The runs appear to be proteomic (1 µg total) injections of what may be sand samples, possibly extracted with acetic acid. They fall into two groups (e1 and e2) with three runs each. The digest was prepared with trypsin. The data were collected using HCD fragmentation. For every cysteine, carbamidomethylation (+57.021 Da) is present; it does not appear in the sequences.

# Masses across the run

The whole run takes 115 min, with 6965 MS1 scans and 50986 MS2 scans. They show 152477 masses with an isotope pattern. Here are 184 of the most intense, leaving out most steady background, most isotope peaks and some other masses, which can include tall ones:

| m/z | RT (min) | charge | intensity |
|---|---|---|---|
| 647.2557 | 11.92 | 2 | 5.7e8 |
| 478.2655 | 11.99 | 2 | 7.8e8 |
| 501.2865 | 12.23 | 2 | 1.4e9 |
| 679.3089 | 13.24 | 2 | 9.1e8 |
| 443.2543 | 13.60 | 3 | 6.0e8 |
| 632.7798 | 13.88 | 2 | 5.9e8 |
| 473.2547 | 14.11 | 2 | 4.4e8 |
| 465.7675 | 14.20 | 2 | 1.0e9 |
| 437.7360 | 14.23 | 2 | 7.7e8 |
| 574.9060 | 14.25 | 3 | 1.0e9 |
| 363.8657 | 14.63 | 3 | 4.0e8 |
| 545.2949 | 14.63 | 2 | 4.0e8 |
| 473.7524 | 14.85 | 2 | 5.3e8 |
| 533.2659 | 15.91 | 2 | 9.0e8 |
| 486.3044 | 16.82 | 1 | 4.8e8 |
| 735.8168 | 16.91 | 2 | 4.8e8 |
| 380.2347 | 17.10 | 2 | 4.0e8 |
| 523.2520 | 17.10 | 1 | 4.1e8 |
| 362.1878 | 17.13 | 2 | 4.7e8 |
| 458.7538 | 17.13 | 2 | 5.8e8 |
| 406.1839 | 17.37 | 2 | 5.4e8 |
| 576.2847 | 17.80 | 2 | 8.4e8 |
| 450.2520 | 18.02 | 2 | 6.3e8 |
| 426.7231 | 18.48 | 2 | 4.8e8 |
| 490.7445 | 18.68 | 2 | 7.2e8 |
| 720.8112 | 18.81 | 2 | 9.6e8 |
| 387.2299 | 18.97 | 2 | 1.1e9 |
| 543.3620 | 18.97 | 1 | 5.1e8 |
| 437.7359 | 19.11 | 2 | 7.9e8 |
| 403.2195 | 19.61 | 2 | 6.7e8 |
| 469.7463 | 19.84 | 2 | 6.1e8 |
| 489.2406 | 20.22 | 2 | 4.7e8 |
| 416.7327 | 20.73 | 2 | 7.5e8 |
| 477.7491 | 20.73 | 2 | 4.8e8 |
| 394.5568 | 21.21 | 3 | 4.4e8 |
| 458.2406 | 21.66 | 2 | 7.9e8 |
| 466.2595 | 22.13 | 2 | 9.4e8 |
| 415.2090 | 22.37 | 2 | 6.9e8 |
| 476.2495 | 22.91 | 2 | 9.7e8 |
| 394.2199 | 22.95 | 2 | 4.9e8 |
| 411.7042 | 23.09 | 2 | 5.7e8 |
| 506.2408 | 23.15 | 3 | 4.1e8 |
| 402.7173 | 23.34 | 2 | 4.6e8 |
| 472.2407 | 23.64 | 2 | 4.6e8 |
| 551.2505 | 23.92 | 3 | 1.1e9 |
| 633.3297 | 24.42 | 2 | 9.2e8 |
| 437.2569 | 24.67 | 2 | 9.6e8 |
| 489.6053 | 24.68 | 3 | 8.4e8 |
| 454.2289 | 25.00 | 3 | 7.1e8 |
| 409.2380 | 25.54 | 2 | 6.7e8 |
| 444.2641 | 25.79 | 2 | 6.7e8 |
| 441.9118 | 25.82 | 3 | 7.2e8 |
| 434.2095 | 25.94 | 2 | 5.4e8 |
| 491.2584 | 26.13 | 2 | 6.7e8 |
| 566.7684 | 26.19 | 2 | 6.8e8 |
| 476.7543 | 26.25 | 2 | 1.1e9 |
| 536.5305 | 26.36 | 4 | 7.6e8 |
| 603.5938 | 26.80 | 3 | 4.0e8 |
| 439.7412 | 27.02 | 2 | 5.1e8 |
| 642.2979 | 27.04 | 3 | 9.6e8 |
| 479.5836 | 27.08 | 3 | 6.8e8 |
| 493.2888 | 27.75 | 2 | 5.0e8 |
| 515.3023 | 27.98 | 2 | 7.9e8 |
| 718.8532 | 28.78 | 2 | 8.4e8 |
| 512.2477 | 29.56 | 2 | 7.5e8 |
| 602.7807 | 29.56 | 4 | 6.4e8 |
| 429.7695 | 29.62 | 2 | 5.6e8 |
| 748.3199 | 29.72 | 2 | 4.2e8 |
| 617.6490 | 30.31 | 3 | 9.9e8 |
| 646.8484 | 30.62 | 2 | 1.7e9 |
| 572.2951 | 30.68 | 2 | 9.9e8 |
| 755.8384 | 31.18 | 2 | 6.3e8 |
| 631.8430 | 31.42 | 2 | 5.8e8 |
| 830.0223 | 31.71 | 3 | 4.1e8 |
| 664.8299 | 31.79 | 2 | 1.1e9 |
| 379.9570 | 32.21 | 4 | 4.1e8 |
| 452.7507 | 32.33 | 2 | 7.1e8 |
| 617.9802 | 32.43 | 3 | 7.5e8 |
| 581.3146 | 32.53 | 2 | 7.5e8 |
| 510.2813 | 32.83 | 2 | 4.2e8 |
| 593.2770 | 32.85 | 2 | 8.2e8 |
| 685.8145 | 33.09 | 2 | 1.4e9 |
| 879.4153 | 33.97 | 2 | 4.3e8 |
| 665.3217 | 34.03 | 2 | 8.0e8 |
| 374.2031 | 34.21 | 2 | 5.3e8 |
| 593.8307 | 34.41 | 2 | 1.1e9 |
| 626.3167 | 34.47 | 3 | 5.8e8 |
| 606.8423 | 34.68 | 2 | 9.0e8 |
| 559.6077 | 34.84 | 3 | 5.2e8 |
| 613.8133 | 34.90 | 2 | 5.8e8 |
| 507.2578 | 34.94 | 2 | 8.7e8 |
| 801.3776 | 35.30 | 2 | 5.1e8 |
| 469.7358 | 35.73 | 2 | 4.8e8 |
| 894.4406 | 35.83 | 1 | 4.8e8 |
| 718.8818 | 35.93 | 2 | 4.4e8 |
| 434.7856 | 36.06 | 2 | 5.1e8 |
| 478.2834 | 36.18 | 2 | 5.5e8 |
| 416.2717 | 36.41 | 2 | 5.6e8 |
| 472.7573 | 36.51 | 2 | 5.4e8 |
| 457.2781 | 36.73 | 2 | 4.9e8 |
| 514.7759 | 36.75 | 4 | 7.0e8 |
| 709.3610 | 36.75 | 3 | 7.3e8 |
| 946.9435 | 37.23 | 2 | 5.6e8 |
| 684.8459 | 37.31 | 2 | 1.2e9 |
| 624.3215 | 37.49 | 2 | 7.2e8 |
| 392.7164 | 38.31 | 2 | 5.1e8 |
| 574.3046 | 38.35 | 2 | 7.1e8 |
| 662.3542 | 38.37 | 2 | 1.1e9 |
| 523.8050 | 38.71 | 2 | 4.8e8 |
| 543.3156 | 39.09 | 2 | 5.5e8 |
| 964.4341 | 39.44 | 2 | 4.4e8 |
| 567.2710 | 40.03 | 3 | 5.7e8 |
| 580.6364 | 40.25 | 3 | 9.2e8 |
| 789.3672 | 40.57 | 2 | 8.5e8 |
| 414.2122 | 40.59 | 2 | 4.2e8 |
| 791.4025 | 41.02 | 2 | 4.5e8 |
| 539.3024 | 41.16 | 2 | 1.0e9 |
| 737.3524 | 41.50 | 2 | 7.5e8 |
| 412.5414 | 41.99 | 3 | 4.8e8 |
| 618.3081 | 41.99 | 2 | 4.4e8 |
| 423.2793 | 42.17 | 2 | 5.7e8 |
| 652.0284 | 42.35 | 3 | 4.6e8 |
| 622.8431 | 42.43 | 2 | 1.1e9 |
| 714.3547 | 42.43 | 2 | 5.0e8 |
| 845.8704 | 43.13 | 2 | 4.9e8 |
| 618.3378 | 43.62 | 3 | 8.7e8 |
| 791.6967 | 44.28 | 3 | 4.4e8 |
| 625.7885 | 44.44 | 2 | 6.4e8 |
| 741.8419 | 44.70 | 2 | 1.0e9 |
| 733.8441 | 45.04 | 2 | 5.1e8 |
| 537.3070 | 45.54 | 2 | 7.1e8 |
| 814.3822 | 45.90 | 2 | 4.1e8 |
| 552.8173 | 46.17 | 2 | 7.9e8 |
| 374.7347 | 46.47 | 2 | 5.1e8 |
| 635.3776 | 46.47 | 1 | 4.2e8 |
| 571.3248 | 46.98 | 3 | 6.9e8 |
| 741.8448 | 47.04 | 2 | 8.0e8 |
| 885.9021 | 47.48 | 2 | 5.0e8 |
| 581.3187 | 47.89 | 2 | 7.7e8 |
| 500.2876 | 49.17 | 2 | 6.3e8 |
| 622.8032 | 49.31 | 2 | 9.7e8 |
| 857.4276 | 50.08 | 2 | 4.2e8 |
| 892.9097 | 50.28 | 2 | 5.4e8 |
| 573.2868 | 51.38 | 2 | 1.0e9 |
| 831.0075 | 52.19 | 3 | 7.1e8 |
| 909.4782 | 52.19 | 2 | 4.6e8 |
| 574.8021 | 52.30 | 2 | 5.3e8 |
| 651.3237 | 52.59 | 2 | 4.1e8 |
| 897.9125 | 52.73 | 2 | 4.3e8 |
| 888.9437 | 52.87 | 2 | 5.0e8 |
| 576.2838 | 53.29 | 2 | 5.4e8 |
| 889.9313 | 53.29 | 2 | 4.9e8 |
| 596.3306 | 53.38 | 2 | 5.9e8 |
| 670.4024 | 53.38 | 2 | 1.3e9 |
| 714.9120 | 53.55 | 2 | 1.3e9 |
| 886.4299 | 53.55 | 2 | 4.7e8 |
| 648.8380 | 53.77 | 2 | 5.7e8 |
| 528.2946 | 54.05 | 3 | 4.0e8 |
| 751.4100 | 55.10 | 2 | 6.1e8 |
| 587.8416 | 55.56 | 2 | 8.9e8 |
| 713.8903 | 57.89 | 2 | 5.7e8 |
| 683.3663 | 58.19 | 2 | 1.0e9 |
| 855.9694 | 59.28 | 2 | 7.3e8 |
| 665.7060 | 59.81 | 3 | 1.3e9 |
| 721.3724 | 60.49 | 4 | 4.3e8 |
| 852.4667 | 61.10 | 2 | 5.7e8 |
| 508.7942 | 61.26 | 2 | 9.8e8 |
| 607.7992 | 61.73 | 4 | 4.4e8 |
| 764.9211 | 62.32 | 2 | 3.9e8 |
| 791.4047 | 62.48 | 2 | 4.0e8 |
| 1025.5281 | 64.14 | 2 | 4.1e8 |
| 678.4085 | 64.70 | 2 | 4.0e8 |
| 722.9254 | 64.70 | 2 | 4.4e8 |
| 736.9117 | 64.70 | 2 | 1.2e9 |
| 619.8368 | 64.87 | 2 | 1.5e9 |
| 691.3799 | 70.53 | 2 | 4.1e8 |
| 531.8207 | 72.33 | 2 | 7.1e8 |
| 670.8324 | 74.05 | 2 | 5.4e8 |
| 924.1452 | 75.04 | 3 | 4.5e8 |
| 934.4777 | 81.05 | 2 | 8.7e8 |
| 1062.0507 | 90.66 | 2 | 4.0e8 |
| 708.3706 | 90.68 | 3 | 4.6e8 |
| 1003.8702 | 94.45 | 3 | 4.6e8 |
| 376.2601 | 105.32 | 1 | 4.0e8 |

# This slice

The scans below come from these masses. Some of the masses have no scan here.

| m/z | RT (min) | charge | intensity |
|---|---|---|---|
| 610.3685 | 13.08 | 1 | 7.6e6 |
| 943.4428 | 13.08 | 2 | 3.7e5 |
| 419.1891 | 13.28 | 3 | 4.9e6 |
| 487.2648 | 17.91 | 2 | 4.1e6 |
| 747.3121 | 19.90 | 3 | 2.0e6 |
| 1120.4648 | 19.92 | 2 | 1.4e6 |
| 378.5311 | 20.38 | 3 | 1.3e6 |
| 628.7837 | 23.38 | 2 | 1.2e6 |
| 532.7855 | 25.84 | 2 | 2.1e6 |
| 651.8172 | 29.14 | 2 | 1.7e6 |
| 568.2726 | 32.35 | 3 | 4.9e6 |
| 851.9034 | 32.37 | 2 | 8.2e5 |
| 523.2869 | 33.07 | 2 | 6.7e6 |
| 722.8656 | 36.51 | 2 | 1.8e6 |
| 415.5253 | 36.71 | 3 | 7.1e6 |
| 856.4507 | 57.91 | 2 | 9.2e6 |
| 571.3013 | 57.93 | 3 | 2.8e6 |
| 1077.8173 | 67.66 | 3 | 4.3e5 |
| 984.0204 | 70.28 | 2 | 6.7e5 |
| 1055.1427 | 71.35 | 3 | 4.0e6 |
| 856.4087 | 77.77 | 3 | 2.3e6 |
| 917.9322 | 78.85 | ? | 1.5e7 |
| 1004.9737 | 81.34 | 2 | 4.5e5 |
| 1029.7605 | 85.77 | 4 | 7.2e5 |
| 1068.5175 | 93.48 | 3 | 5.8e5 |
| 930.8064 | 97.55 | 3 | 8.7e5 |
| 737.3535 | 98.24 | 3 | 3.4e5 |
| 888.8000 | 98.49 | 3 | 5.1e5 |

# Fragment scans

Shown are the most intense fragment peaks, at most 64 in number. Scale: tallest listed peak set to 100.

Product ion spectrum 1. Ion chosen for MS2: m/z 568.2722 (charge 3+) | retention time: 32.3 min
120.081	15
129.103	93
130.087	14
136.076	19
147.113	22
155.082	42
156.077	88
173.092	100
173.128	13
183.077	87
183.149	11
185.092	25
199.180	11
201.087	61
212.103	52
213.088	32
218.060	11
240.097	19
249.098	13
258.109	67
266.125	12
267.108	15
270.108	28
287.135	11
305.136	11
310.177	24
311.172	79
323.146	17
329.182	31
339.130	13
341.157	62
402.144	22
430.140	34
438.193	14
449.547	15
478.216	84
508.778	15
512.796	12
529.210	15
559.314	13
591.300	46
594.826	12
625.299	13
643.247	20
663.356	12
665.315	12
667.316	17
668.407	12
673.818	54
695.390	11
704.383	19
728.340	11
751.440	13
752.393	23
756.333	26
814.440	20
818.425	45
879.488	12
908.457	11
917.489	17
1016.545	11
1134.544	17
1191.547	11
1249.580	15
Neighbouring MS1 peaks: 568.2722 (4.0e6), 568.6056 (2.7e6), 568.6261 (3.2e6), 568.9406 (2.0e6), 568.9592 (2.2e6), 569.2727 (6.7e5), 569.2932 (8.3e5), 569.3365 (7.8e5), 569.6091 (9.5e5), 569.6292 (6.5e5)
Fragment annotation:
mz,ion
156.077,y1 +H
341.157,y3 +GQ
478.216,y4 +H
591.300,y5 +I
704.383,y6 +I
818.425,y7 +N
917.489,y8 +V
1134.544,y10 +GC
1249.580,y11 +D
673.818,y12(2+) +P
201.087,b2 +EA
258.109,b3 +G
266.125,y2-18
267.108,y2-17
323.146,y3-18
183.077,b2-18
240.097,b3-18
173.092,a2
185.092,internal-PD-28
213.088,internal-PD
218.060,internal-GC
270.108,internal-PDG
430.140,internal-PDGC
529.210,internal-PDGCV
643.247,internal-PDGCVN
Proposed peptide: EAGVPDGCVNIIHGQH [very strong]

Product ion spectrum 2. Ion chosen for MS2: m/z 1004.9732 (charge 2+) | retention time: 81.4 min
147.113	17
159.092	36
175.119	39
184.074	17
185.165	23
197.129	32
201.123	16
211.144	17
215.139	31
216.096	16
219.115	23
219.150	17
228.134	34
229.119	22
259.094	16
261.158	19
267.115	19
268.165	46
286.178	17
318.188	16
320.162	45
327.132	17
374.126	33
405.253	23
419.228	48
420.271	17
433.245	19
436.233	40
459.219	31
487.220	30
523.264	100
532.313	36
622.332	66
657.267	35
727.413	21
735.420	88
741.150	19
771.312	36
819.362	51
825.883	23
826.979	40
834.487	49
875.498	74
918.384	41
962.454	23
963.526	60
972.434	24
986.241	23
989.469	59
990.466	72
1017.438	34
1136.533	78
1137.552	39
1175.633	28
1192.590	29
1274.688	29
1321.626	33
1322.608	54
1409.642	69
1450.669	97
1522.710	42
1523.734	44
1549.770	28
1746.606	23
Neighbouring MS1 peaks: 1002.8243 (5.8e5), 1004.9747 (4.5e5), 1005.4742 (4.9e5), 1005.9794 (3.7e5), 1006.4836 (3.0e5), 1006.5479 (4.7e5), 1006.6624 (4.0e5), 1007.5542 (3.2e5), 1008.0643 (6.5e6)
Fragment annotation:
mz,ion
175.119,y1 +R
819.362,y9
989.469,y11 +GL
1136.533,y12 +F
1322.608,y13 +W
1409.642,y14 +S
1522.710,y15 +L
374.126,b4
487.220,b5 +L
972.434,y11-17
459.219,a5
216.096,internal-GAS
228.134,internal-GLG
159.092,imm. W
990.466,y11 isotope
Proposed peptide: NDSGLLSWFGLGGGASEADR [strong]

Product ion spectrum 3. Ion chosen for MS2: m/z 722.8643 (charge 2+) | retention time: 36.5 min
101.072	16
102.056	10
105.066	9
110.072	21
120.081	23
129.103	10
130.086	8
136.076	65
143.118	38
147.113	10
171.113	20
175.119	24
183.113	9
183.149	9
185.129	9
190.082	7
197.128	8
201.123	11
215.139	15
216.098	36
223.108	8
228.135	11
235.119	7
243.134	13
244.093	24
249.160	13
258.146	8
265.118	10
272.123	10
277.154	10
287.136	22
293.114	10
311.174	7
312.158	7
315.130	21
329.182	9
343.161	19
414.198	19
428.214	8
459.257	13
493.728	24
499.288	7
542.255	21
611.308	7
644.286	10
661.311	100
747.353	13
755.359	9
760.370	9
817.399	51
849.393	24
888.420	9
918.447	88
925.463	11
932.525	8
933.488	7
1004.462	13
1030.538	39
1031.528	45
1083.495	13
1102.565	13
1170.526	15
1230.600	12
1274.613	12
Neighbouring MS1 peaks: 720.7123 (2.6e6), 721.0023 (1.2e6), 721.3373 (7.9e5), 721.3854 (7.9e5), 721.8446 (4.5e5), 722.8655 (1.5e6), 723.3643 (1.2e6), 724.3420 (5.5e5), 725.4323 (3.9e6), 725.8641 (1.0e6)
Fragment annotation:
mz,ion
175.119,y1 +R
661.311,y6
760.370,y7 +V
817.399,y8 +G
918.447,y9 +T
1031.528,y10 +I
1102.565,y11 +A
1274.613,y13 +GD
171.113,b2 +AV
228.135,b3 +G
343.161,b4 +D
414.198,b5 +A
644.286,y6-17
143.118,a2
244.093,internal-GDA
258.146,internal-TGV
272.123,internal-VGD
Proposed peptide: AVGDAITGVPMSNGR [very strong]

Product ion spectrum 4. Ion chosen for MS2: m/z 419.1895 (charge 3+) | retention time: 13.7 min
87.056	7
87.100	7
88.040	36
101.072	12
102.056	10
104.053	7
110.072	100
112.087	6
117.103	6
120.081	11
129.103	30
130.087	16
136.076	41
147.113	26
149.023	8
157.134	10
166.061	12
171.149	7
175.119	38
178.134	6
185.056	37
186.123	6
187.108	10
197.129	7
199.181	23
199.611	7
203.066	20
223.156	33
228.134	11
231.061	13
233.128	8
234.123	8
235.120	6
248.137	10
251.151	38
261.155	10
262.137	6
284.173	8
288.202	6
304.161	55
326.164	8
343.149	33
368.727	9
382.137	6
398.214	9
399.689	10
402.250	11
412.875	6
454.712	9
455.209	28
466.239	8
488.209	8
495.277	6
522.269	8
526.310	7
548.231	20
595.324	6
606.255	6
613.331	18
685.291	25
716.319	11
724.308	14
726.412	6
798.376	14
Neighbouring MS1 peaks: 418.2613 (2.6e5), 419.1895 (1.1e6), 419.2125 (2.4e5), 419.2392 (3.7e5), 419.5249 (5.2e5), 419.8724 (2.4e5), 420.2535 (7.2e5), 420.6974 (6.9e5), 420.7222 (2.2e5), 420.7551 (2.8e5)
Fragment annotation:
mz,ion
175.119,y1 +R
304.161,y2 +E
548.231,y4 +ED
685.291,y5 +H
343.149,y5(2+)
798.376,y6 +L
399.689,y6(2+)
231.061,b2 +DD
454.712,y7-18(2+)
455.209,y7-17(2+)
88.040,a1
203.066,a2
223.156,internal-LH-28
228.134,internal-VQ
251.151,internal-LH
382.137,internal-HED
101.072,imm. Q
102.056,imm. E
110.072,imm. H
112.087,imm. R-17
Proposed peptide: DDVQLHEDER [very strong]

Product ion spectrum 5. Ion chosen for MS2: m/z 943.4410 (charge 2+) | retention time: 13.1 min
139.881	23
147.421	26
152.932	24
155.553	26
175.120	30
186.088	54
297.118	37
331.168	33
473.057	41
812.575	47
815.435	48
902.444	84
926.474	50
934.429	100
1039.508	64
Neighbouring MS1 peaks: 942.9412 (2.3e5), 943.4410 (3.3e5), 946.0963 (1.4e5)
Fragment annotation: nothing assigned
Proposed peptide: none found

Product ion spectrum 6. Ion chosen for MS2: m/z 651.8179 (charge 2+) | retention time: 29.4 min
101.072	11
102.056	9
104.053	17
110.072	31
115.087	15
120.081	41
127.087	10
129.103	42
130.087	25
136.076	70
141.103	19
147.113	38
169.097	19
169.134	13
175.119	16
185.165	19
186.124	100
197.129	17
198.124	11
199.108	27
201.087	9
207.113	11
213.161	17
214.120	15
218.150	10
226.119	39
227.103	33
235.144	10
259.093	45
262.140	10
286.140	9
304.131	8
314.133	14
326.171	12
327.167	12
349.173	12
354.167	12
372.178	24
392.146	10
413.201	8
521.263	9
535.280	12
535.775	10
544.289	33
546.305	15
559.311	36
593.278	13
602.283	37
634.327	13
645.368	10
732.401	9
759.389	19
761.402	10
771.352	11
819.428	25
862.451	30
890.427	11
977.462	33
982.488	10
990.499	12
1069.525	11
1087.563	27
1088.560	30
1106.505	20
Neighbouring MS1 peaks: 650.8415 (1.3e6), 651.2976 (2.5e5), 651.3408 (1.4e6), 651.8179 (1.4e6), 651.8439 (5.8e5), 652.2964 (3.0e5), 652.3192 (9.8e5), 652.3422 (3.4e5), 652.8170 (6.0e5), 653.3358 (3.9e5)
Fragment annotation:
mz,ion
147.113,y1 +K
262.140,y2 +D
349.173,y3 +S
559.311,y5 +PL
759.389,y7 +AE
890.427,y8 +M
977.462,y9 +S
1106.505,y10 +E
602.283,y11(2+) +P
197.129,b2 +VP
326.171,b3 +E
413.201,b4 +S
129.103,y1-18
130.087,y1-17
593.278,y11-18(2+)
169.134,a2
314.133,internal-PES
102.056,imm. E
104.053,imm. M
Proposed peptide: VPESMAEPLSDK [very strong]

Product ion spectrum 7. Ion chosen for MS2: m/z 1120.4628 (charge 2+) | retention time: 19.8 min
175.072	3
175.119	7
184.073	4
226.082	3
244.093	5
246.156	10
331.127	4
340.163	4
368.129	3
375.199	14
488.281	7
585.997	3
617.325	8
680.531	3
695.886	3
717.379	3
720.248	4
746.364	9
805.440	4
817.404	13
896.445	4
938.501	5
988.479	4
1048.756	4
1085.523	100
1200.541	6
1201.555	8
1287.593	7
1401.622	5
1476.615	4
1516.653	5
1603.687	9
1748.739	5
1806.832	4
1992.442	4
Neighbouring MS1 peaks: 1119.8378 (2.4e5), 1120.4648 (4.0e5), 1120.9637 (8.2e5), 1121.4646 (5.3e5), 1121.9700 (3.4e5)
Fragment annotation:
mz,ion
175.119,y1 +R
246.156,y2 +A
375.199,y3 +E
488.281,y4 +I
617.325,y5 +E
746.364,y6 +E
817.404,y7 +A
988.479,y9 +GN
1085.523,y10 +P
1200.541,y11 +D
1287.593,y12 +S
1401.622,y13 +N
1516.653,y14 +D
1603.687,y15 +S
175.072,b2 +SS
244.093,b3-18
331.127,b4-18
340.163,internal-PGNA
Proposed peptide: SSSSSGGSSDNSDPGNAEEIEAR [very strong]

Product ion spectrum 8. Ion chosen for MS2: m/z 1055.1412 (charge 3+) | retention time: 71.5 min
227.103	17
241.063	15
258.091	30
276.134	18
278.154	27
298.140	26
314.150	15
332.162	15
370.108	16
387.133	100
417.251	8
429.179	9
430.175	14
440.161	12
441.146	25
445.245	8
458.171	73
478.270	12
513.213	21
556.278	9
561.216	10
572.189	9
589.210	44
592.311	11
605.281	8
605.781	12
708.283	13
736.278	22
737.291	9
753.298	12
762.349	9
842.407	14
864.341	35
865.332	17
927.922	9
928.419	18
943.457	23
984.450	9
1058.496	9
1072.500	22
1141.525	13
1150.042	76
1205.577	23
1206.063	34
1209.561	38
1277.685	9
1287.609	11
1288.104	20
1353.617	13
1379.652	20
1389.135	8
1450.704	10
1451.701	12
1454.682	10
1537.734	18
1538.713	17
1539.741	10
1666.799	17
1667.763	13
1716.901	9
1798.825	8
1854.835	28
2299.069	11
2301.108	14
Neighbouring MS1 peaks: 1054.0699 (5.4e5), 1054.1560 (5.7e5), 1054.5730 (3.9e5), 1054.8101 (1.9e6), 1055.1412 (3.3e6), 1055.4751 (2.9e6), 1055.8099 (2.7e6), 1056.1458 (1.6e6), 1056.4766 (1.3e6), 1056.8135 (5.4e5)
Fragment annotation: nothing assigned
Proposed peptide: none found
Several fragments fit a peptide of similar m/z: CPEAMFQPSFLGMESAGIHETSYNSIMK (3+), giving b2 258.091, y2 278.154, b3 387.133, b4 458.171, y4 478.270, b5 589.210, y5 592.311, b6 736.278, y7 842.407, b7 864.341, y8 943.457, y9 1072.500, y10 1209.561, y13 1450.704, y14 1537.734, y17 1854.835, y21 2299.069

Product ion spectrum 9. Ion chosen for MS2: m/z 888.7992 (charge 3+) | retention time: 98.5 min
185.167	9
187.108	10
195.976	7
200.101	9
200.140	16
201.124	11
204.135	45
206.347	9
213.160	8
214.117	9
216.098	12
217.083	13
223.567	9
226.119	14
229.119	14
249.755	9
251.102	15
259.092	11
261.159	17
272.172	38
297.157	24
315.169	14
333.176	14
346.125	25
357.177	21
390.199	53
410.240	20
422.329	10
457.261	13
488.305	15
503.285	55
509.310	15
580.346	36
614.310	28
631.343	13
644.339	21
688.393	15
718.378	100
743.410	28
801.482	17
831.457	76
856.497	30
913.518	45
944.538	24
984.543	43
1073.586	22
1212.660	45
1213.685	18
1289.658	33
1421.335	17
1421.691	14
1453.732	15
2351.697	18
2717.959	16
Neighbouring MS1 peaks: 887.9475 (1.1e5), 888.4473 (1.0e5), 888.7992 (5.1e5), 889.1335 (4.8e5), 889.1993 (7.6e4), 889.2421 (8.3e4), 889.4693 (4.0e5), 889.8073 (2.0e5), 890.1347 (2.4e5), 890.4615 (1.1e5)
Fragment annotation:
mz,ion
204.135,y2 +GK
333.176,y3 +E
390.199,y4 +G
503.285,y5 +L
631.343,y6 +Q
718.378,y7 +S
831.457,y8 +L
944.538,y9 +L
1073.586,y10 +E
1289.658,y12 +SE
509.310,b5
580.346,b6 +A
743.410,b7 +Y
856.497,b8 +L
913.518,b9 +G
984.543,b10 +A
1212.660,b12 +LD
187.108,y2-17
315.169,y3-18
614.310,y6-17
201.124,internal-LS
216.098,internal-SQ
217.083,internal-SE
226.119,internal-PQ
229.119,internal-LD
251.102,internal-YS
259.092,internal-EE
297.157,internal-PQA
346.125,internal-SEE
357.177,internal-GALD
410.240,internal-PQAL
644.339,internal-PQALAY
Proposed peptide: VPQALAYLGALDYSEELLSQLGEGK [very strong]

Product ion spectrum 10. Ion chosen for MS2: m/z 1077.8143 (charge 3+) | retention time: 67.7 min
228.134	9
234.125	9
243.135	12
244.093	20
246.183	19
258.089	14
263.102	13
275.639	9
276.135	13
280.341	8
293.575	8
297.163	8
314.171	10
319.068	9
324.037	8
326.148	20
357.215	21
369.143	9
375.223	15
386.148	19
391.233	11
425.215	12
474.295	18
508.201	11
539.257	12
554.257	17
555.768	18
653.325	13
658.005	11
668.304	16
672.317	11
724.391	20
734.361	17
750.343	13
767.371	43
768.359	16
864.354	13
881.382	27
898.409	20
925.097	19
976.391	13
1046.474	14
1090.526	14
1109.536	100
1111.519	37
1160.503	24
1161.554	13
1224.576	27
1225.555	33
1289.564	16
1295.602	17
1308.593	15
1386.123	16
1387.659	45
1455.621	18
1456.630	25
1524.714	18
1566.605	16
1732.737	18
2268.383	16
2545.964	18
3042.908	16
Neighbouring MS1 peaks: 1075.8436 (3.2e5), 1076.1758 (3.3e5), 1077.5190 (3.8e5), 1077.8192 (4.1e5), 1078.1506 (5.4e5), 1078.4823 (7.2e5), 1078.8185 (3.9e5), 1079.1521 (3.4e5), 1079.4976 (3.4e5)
Fragment annotation:
mz,ion
246.183,y2 +VK
375.223,y3 +E
474.295,y4 +V
724.391,y6 +SY
1109.536,y9 +PCQ
1224.576,y10 +D
1295.602,y11 +A
1455.621,y12 +C
326.148,b4
539.257,b6 +NV
668.304,b7 +E
767.371,b8 +V
898.409,b9 +M
1160.503,b11 +FD
357.215,y3-18
750.343,b8-17
881.382,b9-17
228.134,internal-QV
244.093,internal-DQ
263.102,internal-FD
276.135,internal-FQ
386.148,internal-PCQ
425.215,internal-PGGNV
554.257,internal-PGGNVE
1456.630,y12 isotope
Proposed peptide: NPGGNVEVMFDQVNFQCADPCQSYVEVK [very strong]

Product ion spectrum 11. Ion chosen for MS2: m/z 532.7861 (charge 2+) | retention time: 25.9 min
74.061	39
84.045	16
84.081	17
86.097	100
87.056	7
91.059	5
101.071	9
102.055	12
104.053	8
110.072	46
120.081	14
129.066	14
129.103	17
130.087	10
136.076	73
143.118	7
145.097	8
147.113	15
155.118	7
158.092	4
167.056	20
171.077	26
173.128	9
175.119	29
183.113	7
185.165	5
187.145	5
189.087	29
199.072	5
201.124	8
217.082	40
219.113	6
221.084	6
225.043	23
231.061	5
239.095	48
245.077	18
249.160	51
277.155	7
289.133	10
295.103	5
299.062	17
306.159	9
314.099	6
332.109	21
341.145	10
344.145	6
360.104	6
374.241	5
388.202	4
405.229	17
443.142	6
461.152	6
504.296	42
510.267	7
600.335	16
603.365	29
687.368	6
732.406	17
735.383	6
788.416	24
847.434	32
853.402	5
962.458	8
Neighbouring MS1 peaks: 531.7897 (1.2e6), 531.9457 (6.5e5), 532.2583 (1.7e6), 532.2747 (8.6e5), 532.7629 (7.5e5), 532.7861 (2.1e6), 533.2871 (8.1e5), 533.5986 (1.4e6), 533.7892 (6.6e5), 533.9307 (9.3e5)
Fragment annotation:
mz,ion
147.113,y1 +K
374.241,y3 +NL
600.335,y5 +PE
687.368,y6 +S
788.416,y7 +T
277.155,b2 +YI
129.103,y1-18
130.087,y1-17
249.160,a2
341.145,internal-PEN
74.061,imm. T
84.045,imm. E-18
84.081,imm. K-17
86.097,imm. L/I
87.056,imm. N
102.055,imm. E
136.076,imm. Y
Proposed peptide: YITSPENLK [very strong]
Looks chimeric with: TDDEVVVMR (2+), giving y1 175.119, b2 217.082, y2 306.159, b3 332.109, y3 405.229, b4 461.152, y4 504.296, y5 603.365, y6 732.406, y7 847.434, y8 962.458

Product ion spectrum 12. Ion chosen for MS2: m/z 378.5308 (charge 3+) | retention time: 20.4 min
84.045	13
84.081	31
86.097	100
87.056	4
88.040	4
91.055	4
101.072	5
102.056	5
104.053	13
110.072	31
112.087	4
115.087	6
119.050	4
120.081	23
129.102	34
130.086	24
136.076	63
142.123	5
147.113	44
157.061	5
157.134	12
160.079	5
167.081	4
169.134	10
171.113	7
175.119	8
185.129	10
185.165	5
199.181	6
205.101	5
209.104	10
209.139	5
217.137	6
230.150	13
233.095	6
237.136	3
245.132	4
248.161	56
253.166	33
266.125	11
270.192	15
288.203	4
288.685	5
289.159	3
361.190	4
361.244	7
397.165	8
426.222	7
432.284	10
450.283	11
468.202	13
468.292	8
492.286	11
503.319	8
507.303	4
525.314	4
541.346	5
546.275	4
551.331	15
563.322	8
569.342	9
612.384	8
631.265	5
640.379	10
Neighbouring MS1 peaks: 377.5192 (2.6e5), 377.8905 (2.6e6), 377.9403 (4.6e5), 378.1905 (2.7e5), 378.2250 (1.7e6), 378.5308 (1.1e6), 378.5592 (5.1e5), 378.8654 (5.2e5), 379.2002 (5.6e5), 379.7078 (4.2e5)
Fragment annotation:
mz,ion
147.113,y1 +K
248.161,y2 +T
361.244,y3 +L
432.284,y4 +A
503.319,y5 +A
209.104,b2 +AH
266.125,b3 +G
397.165,b4 +M
468.202,b5 +A
631.265,b6 +Y
129.102,y1-18
130.086,y1-17
230.150,y2-18
426.222,y8-17(2+)
157.134,internal-AL-28
185.129,internal-AL
84.081,imm. K-17
86.097,imm. L/I
104.053,imm. M
110.072,imm. H
136.076,imm. Y
Proposed peptide: AHGMAYAALTK [very strong]
Looks chimeric with: LRPTTALMTK (3+), giving b2 270.192, b4 468.292, y4 492.286, y5 563.322, b5 569.342, b6 640.379

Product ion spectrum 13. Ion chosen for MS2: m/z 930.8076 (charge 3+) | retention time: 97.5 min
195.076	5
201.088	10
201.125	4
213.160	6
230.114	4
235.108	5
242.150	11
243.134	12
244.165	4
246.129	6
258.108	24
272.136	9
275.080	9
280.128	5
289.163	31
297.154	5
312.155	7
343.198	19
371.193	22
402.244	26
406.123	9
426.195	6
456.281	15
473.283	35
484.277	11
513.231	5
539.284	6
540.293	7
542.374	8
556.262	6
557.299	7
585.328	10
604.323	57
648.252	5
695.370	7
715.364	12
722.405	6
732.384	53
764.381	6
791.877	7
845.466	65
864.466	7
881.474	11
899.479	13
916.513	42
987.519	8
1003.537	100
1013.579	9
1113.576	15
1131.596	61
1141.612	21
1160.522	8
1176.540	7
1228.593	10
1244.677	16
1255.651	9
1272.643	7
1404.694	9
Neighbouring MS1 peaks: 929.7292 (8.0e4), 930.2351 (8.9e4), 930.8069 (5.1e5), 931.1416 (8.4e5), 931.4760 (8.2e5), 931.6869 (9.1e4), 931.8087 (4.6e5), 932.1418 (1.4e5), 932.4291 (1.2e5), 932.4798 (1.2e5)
Fragment annotation:
mz,ion
289.163,y2 +NR
402.244,y3 +I
473.283,y4 +A
604.323,y5 +M
732.384,y6 +Q
845.466,y7 +L
916.513,y8 +A
1003.537,y9 +S
1131.596,y10 +Q
1244.677,y11 +L
201.088,b2 +AE
258.108,b3 +G
371.193,b4 +L
484.277,b5 +L
585.328,b6 +T
899.479,b9 +QSV
1141.612,b11 +LE
1272.643,b12 +M
272.136,y2-17
715.364,y6-17
1113.576,y10-18
557.299,y10-18(2+)
695.370,b7-18
881.474,b9-18
230.114,a3
343.198,a4
456.281,a5
213.160,internal-VL
242.150,internal-LQ
243.134,internal-LE
275.080,internal-NC
406.123,internal-MNC
Proposed peptide: AEGLLTQSVLEMNCLQSALQMAINR [very strong]

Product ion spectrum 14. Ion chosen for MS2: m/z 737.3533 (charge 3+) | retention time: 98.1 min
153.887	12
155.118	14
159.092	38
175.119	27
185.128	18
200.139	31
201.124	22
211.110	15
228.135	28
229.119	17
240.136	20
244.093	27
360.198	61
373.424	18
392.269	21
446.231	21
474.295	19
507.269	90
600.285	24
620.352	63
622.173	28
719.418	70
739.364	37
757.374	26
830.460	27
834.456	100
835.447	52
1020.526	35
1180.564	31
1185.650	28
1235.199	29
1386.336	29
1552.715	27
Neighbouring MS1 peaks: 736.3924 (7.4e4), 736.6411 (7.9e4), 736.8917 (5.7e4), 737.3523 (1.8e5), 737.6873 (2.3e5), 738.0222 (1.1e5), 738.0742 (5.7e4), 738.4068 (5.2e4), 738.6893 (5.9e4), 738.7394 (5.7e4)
Fragment annotation:
mz,ion
175.119,y1 +R
360.198,y3 +GQ
507.269,y4 +F
620.352,y5 +L
719.418,y6 +V
834.456,y7 +D
1020.526,y8 +W
1180.564,y9 +C
228.135,b2 +NL
757.374,b7
211.110,b2-17
739.364,b7-18
200.139,a2
185.128,internal-AI
201.124,internal-LD-28
229.119,internal-LD
622.173,internal-CCWD
159.092,imm. W
Proposed peptide: NLDLETAICCWDVLFGQR [very strong]

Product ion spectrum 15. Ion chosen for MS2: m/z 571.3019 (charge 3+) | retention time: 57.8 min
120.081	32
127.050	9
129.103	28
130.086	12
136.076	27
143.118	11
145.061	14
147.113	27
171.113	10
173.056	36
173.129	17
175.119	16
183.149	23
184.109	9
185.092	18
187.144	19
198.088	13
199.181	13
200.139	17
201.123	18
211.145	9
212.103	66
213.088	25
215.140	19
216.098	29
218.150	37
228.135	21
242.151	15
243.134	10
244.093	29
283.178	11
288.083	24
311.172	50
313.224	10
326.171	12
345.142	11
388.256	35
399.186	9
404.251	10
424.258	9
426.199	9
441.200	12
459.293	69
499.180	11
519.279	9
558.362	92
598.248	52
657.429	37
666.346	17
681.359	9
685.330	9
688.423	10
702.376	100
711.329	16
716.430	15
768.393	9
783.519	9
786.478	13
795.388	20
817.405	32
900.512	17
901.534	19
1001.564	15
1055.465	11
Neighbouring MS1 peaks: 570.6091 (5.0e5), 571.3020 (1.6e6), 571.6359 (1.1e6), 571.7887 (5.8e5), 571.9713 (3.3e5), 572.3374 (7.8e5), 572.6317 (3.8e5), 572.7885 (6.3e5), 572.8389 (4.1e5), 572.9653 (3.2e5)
Fragment annotation:
mz,ion
147.113,y1 +K
218.150,y2 +A
388.256,y4 +GI
459.293,y5 +A
558.362,y6 +V
657.429,y7 +V
786.478,y8 +E
900.512,y9 +N
1001.564,y10 +T
173.056,b2 +DG
288.083,b3 +D
499.180,b5 +PN
598.248,b6 +V
711.329,b7 +L
1055.465,b10 +TNE
129.103,y1-18
130.086,y1-17
200.139,y2-18
201.123,y2-17
313.224,y3-18
145.061,a2
228.135,internal-VAG
242.151,internal-AGI
311.172,internal-PNV
345.142,internal-TNE
424.258,internal-PNVL
426.199,internal-DPNV
Proposed peptide: DGDPNVLTNEVVAGIAK [very strong]

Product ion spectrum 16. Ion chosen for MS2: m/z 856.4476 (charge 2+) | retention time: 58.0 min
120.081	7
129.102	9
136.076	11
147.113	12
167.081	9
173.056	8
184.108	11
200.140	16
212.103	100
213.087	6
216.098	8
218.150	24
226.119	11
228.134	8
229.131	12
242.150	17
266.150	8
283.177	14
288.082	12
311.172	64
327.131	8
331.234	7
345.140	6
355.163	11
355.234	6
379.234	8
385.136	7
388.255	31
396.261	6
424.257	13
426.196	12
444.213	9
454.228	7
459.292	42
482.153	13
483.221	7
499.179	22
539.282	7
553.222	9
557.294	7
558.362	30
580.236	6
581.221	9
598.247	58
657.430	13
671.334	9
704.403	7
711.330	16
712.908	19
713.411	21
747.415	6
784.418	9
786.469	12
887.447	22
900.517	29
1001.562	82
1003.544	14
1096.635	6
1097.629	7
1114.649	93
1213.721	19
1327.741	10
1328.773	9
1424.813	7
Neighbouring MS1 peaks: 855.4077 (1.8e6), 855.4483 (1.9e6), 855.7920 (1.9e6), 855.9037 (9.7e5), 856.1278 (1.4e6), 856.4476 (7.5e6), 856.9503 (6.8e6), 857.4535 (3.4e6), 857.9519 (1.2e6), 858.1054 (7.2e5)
Same neutral mass as scan 15, in a different charge state and at about the same time. Shared peaks include scan 15's y2, y4, y5, y6, y7, y8, y9 and y10.
Fragment annotation:
mz,ion
147.113,y1 +K
218.150,y2 +A
331.234,y3 +I
388.255,y4 +G
459.292,y5 +A
558.362,y6 +V
657.430,y7 +V
786.469,y8 +E
900.517,y9 +N
1001.562,y10 +T
1114.649,y11 +L
1213.721,y12 +V
1424.813,y14 +PN
712.908,y14(2+)
173.056,b2 +DG
288.082,b3 +D
385.136,b4 +P
499.179,b5 +N
598.247,b6 +V
711.330,b7 +L
129.102,y1-18
200.140,y2-18
1096.635,y11-18
1097.629,y11-17
704.403,y14-17(2+)
482.153,b5-17
580.236,b6-18
581.221,b6-17
184.108,internal-PN-28
212.103,internal-PN
213.087,internal-DP
216.098,internal-TN
228.134,internal-VAG
242.150,internal-AGI
311.172,internal-PNV
327.131,internal-DPN
345.140,internal-TNE
424.257,internal-PNVL
426.196,internal-DPNV
713.411,y14(2+) isotope
Proposed peptide: DGDPNVLTNEVVAGIAK [very strong]

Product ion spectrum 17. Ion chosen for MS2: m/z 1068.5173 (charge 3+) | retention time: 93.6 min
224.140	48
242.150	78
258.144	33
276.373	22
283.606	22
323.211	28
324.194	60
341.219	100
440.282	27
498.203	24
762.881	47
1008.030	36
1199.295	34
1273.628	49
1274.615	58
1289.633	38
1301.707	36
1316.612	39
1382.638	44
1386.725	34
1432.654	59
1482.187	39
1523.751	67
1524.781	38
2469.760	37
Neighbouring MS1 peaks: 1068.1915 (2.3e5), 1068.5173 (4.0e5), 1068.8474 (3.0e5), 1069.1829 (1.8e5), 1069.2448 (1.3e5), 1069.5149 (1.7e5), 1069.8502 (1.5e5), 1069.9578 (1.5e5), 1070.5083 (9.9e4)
Fragment annotation: nothing assigned
Proposed peptide: none found

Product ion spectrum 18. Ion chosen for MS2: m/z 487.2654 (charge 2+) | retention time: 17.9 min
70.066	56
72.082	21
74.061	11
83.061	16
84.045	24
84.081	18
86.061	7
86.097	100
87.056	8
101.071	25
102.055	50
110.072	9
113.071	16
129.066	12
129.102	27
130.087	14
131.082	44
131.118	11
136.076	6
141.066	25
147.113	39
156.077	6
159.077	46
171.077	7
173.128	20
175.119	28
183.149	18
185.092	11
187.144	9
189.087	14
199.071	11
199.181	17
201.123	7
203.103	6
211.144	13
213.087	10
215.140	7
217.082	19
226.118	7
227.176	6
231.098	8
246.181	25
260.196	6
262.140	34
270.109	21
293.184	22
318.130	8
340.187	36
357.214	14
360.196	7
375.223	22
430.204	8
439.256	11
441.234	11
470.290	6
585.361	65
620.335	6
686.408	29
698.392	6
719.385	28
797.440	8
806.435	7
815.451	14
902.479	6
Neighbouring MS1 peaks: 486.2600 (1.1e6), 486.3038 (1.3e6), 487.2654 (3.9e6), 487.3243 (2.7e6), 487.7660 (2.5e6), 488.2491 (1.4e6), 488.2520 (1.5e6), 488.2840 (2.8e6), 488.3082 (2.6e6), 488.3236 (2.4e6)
Fragment annotation:
mz,ion
147.113,y1 +K
246.181,y2 +V
375.223,y3 +E
585.361,y5 +PI
293.184,y5(2+)
686.408,y6 +T
815.451,y7 +E
902.479,y8 +S
159.077,b2 +AS
129.102,y1-18
130.087,y1-17
357.214,y3-18
797.440,y7-18
141.066,b2-18
270.109,b3-18
131.082,a2
183.149,internal-PI-28
189.087,internal-SE-28
199.071,internal-SE-18
203.103,internal-ET-28
211.144,internal-PI
213.087,internal-ET-18
217.082,internal-SE
231.098,internal-ET
318.130,internal-SET
340.187,internal-PIE
439.256,internal-PIEV
441.234,internal-ETPI
70.066,imm. P
72.082,imm. V
74.061,imm. T
84.045,imm. E-18
84.081,imm. K-17
86.097,imm. L/I
102.055,imm. E
Proposed peptide: ASETPIEVK [very strong]

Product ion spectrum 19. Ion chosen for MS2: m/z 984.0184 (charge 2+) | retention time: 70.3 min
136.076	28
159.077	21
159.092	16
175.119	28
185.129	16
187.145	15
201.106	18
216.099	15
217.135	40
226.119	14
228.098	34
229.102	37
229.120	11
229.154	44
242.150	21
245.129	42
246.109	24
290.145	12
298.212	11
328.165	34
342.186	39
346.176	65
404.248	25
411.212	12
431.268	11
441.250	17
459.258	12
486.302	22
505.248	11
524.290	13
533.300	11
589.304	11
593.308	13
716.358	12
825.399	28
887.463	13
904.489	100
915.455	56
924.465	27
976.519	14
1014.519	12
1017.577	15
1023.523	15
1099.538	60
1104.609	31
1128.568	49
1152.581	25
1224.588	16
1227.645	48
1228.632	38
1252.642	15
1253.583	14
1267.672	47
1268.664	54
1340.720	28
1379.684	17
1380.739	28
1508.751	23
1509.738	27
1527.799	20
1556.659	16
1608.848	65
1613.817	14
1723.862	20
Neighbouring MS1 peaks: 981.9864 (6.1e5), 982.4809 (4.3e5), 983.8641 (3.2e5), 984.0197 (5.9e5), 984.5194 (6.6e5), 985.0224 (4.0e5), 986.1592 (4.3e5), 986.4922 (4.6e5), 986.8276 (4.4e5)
Fragment annotation:
mz,ion
175.119,y1 +R
486.302,y4 +PLT
904.489,y8
1017.577,y9 +L
1104.609,y10 +S
1267.672,y11 +Y
1608.848,y14 +PMI
159.077,b2 +SA
246.109,b3 +S
887.463,y8-17
228.098,b3-18
342.186,internal-LPM
505.248,internal-PMIY
136.076,imm. Y
Proposed peptide: SASLPMIYSLPTGYPLTR [very strong]

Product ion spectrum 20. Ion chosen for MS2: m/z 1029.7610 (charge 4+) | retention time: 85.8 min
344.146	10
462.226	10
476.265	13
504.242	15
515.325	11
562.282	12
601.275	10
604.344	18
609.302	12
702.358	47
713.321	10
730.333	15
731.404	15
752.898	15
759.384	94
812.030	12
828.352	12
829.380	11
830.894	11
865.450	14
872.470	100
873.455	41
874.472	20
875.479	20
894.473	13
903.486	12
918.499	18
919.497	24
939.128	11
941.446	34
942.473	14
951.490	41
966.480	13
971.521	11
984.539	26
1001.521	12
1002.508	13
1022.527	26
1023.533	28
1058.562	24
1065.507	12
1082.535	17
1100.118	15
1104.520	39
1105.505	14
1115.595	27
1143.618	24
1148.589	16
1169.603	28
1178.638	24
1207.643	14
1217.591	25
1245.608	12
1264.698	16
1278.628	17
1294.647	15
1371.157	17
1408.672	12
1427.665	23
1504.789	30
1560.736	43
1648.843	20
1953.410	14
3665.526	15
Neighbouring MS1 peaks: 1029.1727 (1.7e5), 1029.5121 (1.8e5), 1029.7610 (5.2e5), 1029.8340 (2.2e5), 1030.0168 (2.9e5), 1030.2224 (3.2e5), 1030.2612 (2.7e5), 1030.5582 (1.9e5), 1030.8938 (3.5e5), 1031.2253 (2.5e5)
Fragment annotation:
mz,ion
476.265,y4
702.358,y6 +PE
759.384,y7 +G
872.470,y8 +I
971.521,y9 +V
1058.562,y10 +S
1115.595,y11 +G
1504.789,y14 +Q[Deamidated]LF
752.898,y14(2+)
1648.843,y16 +GS
874.472,y17(2+) +V
1278.628,y25(2+)
462.226,b4
828.352,b7 +NHD
941.446,b8 +I
1104.520,b9 +Y
1217.591,b10 +L
609.302,b10(2+)
1560.736,b13 +LDD
829.380,b14(2+) +P
1427.665,b26(2+)
1245.608,y12-17
865.450,y17-18(2+)
344.146,internal-LDD
Proposed peptide: AVYQNHDIYLLDDPMSAVDAHVGSQ[Deamidated]LFGSVIGPEGMLR [moderate]; AVYQNHDIYLLDDPMSAVDAHVGSQLFGSVIGPEGMLR via the M+1 peak [very weak]
Deamidation and a 13C precursor both add about 1 Da.

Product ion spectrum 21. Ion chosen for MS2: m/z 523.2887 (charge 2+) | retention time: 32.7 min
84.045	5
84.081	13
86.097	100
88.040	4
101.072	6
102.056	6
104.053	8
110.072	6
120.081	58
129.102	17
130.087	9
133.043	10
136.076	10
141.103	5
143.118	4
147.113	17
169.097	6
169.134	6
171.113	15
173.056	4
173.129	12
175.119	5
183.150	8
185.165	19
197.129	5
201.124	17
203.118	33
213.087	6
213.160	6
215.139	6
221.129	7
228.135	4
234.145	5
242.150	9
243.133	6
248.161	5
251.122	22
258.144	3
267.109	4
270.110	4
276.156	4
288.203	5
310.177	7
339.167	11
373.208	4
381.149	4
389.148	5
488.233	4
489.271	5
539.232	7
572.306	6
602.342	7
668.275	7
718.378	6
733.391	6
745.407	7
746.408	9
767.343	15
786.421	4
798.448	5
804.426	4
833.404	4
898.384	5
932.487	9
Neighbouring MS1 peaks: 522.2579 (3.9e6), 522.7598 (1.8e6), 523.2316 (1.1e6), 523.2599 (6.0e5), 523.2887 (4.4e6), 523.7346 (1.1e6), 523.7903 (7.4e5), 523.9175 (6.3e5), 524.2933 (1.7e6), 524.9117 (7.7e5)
Fragment annotation:
mz,ion
147.113,y1 +K
276.156,y2 +E
489.271,y5 +AAA
733.391,y7 +ML
804.426,y8 +A
932.487,y10 +GA
171.113,b2 +IG
242.150,b3 +A
129.102,y1-18
130.087,y1-17
258.144,y2-18
786.421,y8-18
143.118,a2
84.045,imm. E-18
84.081,imm. K-17
86.097,imm. L/I
102.056,imm. E
104.053,imm. M
Proposed peptide: IGAAMLAAAEK [very strong]

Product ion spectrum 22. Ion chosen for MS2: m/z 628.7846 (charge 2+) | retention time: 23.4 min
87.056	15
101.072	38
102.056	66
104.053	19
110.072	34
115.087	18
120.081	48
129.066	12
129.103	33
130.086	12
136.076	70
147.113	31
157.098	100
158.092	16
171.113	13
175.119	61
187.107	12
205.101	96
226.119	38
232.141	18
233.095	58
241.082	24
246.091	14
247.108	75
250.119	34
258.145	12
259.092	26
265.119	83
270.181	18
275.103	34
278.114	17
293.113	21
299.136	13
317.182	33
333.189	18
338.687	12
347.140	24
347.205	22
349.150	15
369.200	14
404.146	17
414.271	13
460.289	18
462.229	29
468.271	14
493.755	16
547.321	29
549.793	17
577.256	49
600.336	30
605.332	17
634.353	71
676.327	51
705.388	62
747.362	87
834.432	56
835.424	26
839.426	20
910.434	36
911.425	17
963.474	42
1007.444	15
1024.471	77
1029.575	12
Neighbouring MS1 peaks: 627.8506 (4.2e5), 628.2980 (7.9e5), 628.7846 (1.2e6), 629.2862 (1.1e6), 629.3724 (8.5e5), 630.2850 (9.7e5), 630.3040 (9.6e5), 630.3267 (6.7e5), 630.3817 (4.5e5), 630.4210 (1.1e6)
Fragment annotation:
mz,ion
175.119,y1 +R
232.141,y2 +G
333.189,y3 +T
462.229,y4 +E
577.256,y5 +D
676.327,y6 +V
747.362,y7 +A
910.434,y8 +Y
1024.471,y9 +N
233.095,b2 +TM
347.140,b3 +N
158.092,y1-17
1007.444,y9-17
205.101,a2
349.150,internal-NYA
87.056,imm. N
102.056,imm. E
104.053,imm. M
136.076,imm. Y
Proposed peptide: TMNYAVDETGR [very strong]

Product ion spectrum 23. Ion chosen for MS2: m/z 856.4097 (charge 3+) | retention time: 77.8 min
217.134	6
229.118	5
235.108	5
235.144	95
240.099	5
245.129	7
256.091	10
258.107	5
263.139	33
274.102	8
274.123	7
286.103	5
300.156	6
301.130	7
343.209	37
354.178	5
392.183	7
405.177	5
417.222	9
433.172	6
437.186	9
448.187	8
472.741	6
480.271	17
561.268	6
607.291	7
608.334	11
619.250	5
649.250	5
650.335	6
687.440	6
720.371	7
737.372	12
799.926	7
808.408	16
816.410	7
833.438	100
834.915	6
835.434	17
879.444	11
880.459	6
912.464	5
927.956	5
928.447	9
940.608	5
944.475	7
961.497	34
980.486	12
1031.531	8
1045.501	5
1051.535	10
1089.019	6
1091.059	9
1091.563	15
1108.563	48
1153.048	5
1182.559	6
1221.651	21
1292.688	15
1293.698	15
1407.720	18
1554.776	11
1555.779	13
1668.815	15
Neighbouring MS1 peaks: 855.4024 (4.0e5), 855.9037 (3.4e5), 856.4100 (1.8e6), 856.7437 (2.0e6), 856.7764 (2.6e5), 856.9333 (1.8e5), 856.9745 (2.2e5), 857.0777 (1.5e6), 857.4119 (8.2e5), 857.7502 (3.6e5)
Fragment annotation:
mz,ion
343.209,y3 +PAR
480.271,y4 +H
608.334,y5 +Q
833.438,y7 +PQ
417.222,y7(2+)
961.497,y8 +Q
1108.563,y9 +F
1221.651,y10 +L
1292.688,y11 +A
1407.720,y12 +D
1554.776,y13 +F
1668.815,y14 +N
834.915,y14(2+)
927.956,y15(2+) +W
1153.048,y19(2+)
263.139,b2 +YV
392.183,b3 +E
816.410,y7-17
944.475,y8-17
472.741,y8-17(2+)
245.129,b2-18
235.144,a2
229.118,internal-VE
235.108,internal-SF
300.156,internal-DAL
301.130,internal-WN
354.178,internal-QPQ
1293.698,y11 isotope
1555.779,y13 isotope
Proposed peptide: YVESSFWNFDALFQPQQHPAR [very strong]

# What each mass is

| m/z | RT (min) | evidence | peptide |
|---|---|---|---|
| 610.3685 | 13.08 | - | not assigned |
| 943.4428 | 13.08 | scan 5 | not assigned |
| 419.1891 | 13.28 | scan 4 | DDVQLHEDER |
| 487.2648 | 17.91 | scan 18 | ASETPIEVK |
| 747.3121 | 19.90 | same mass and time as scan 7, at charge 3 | SSSSSGGSSDNSDPGNAEEIEAR |
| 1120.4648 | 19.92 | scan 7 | SSSSSGGSSDNSDPGNAEEIEAR |
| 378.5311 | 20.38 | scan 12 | AHGMAYAALTK |
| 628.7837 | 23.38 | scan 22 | TMNYAVDETGR |
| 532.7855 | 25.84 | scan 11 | YITSPENLK |
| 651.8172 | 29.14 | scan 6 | VPESMAEPLSDK |
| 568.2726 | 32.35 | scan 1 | EAGVPDGCVNIIHGQH |
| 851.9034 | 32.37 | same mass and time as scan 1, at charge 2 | EAGVPDGCVNIIHGQH |
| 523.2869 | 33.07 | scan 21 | IGAAMLAAAEK |
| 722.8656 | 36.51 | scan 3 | AVGDAITGVPMSNGR |
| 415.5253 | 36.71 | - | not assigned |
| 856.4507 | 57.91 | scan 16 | DGDPNVLTNEVVAGIAK |
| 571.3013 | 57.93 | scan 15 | DGDPNVLTNEVVAGIAK |
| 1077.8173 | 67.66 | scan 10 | NPGGNVEVMFDQVNFQCADPCQSYVEVK |
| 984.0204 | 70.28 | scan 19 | SASLPMIYSLPTGYPLTR |
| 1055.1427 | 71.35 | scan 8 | not assigned |
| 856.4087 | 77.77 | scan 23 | YVESSFWNFDALFQPQQHPAR |
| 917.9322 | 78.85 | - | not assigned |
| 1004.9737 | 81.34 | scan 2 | NDSGLLSWFGLGGGASEADR |
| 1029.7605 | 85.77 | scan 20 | AVYQNHDIYLLDDPMSAVDAHVGSQ[Deamidated]LFGSVIGPEGMLR (uncertain) |
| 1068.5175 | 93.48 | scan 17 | not assigned |
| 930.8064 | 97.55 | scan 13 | AEGLLTQSVLEMNCLQSALQMAINR |
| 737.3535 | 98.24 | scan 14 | NLDLETAICCWDVLFGQR |
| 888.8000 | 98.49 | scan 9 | VPQALAYLGALDYSEELLSQLGEGK |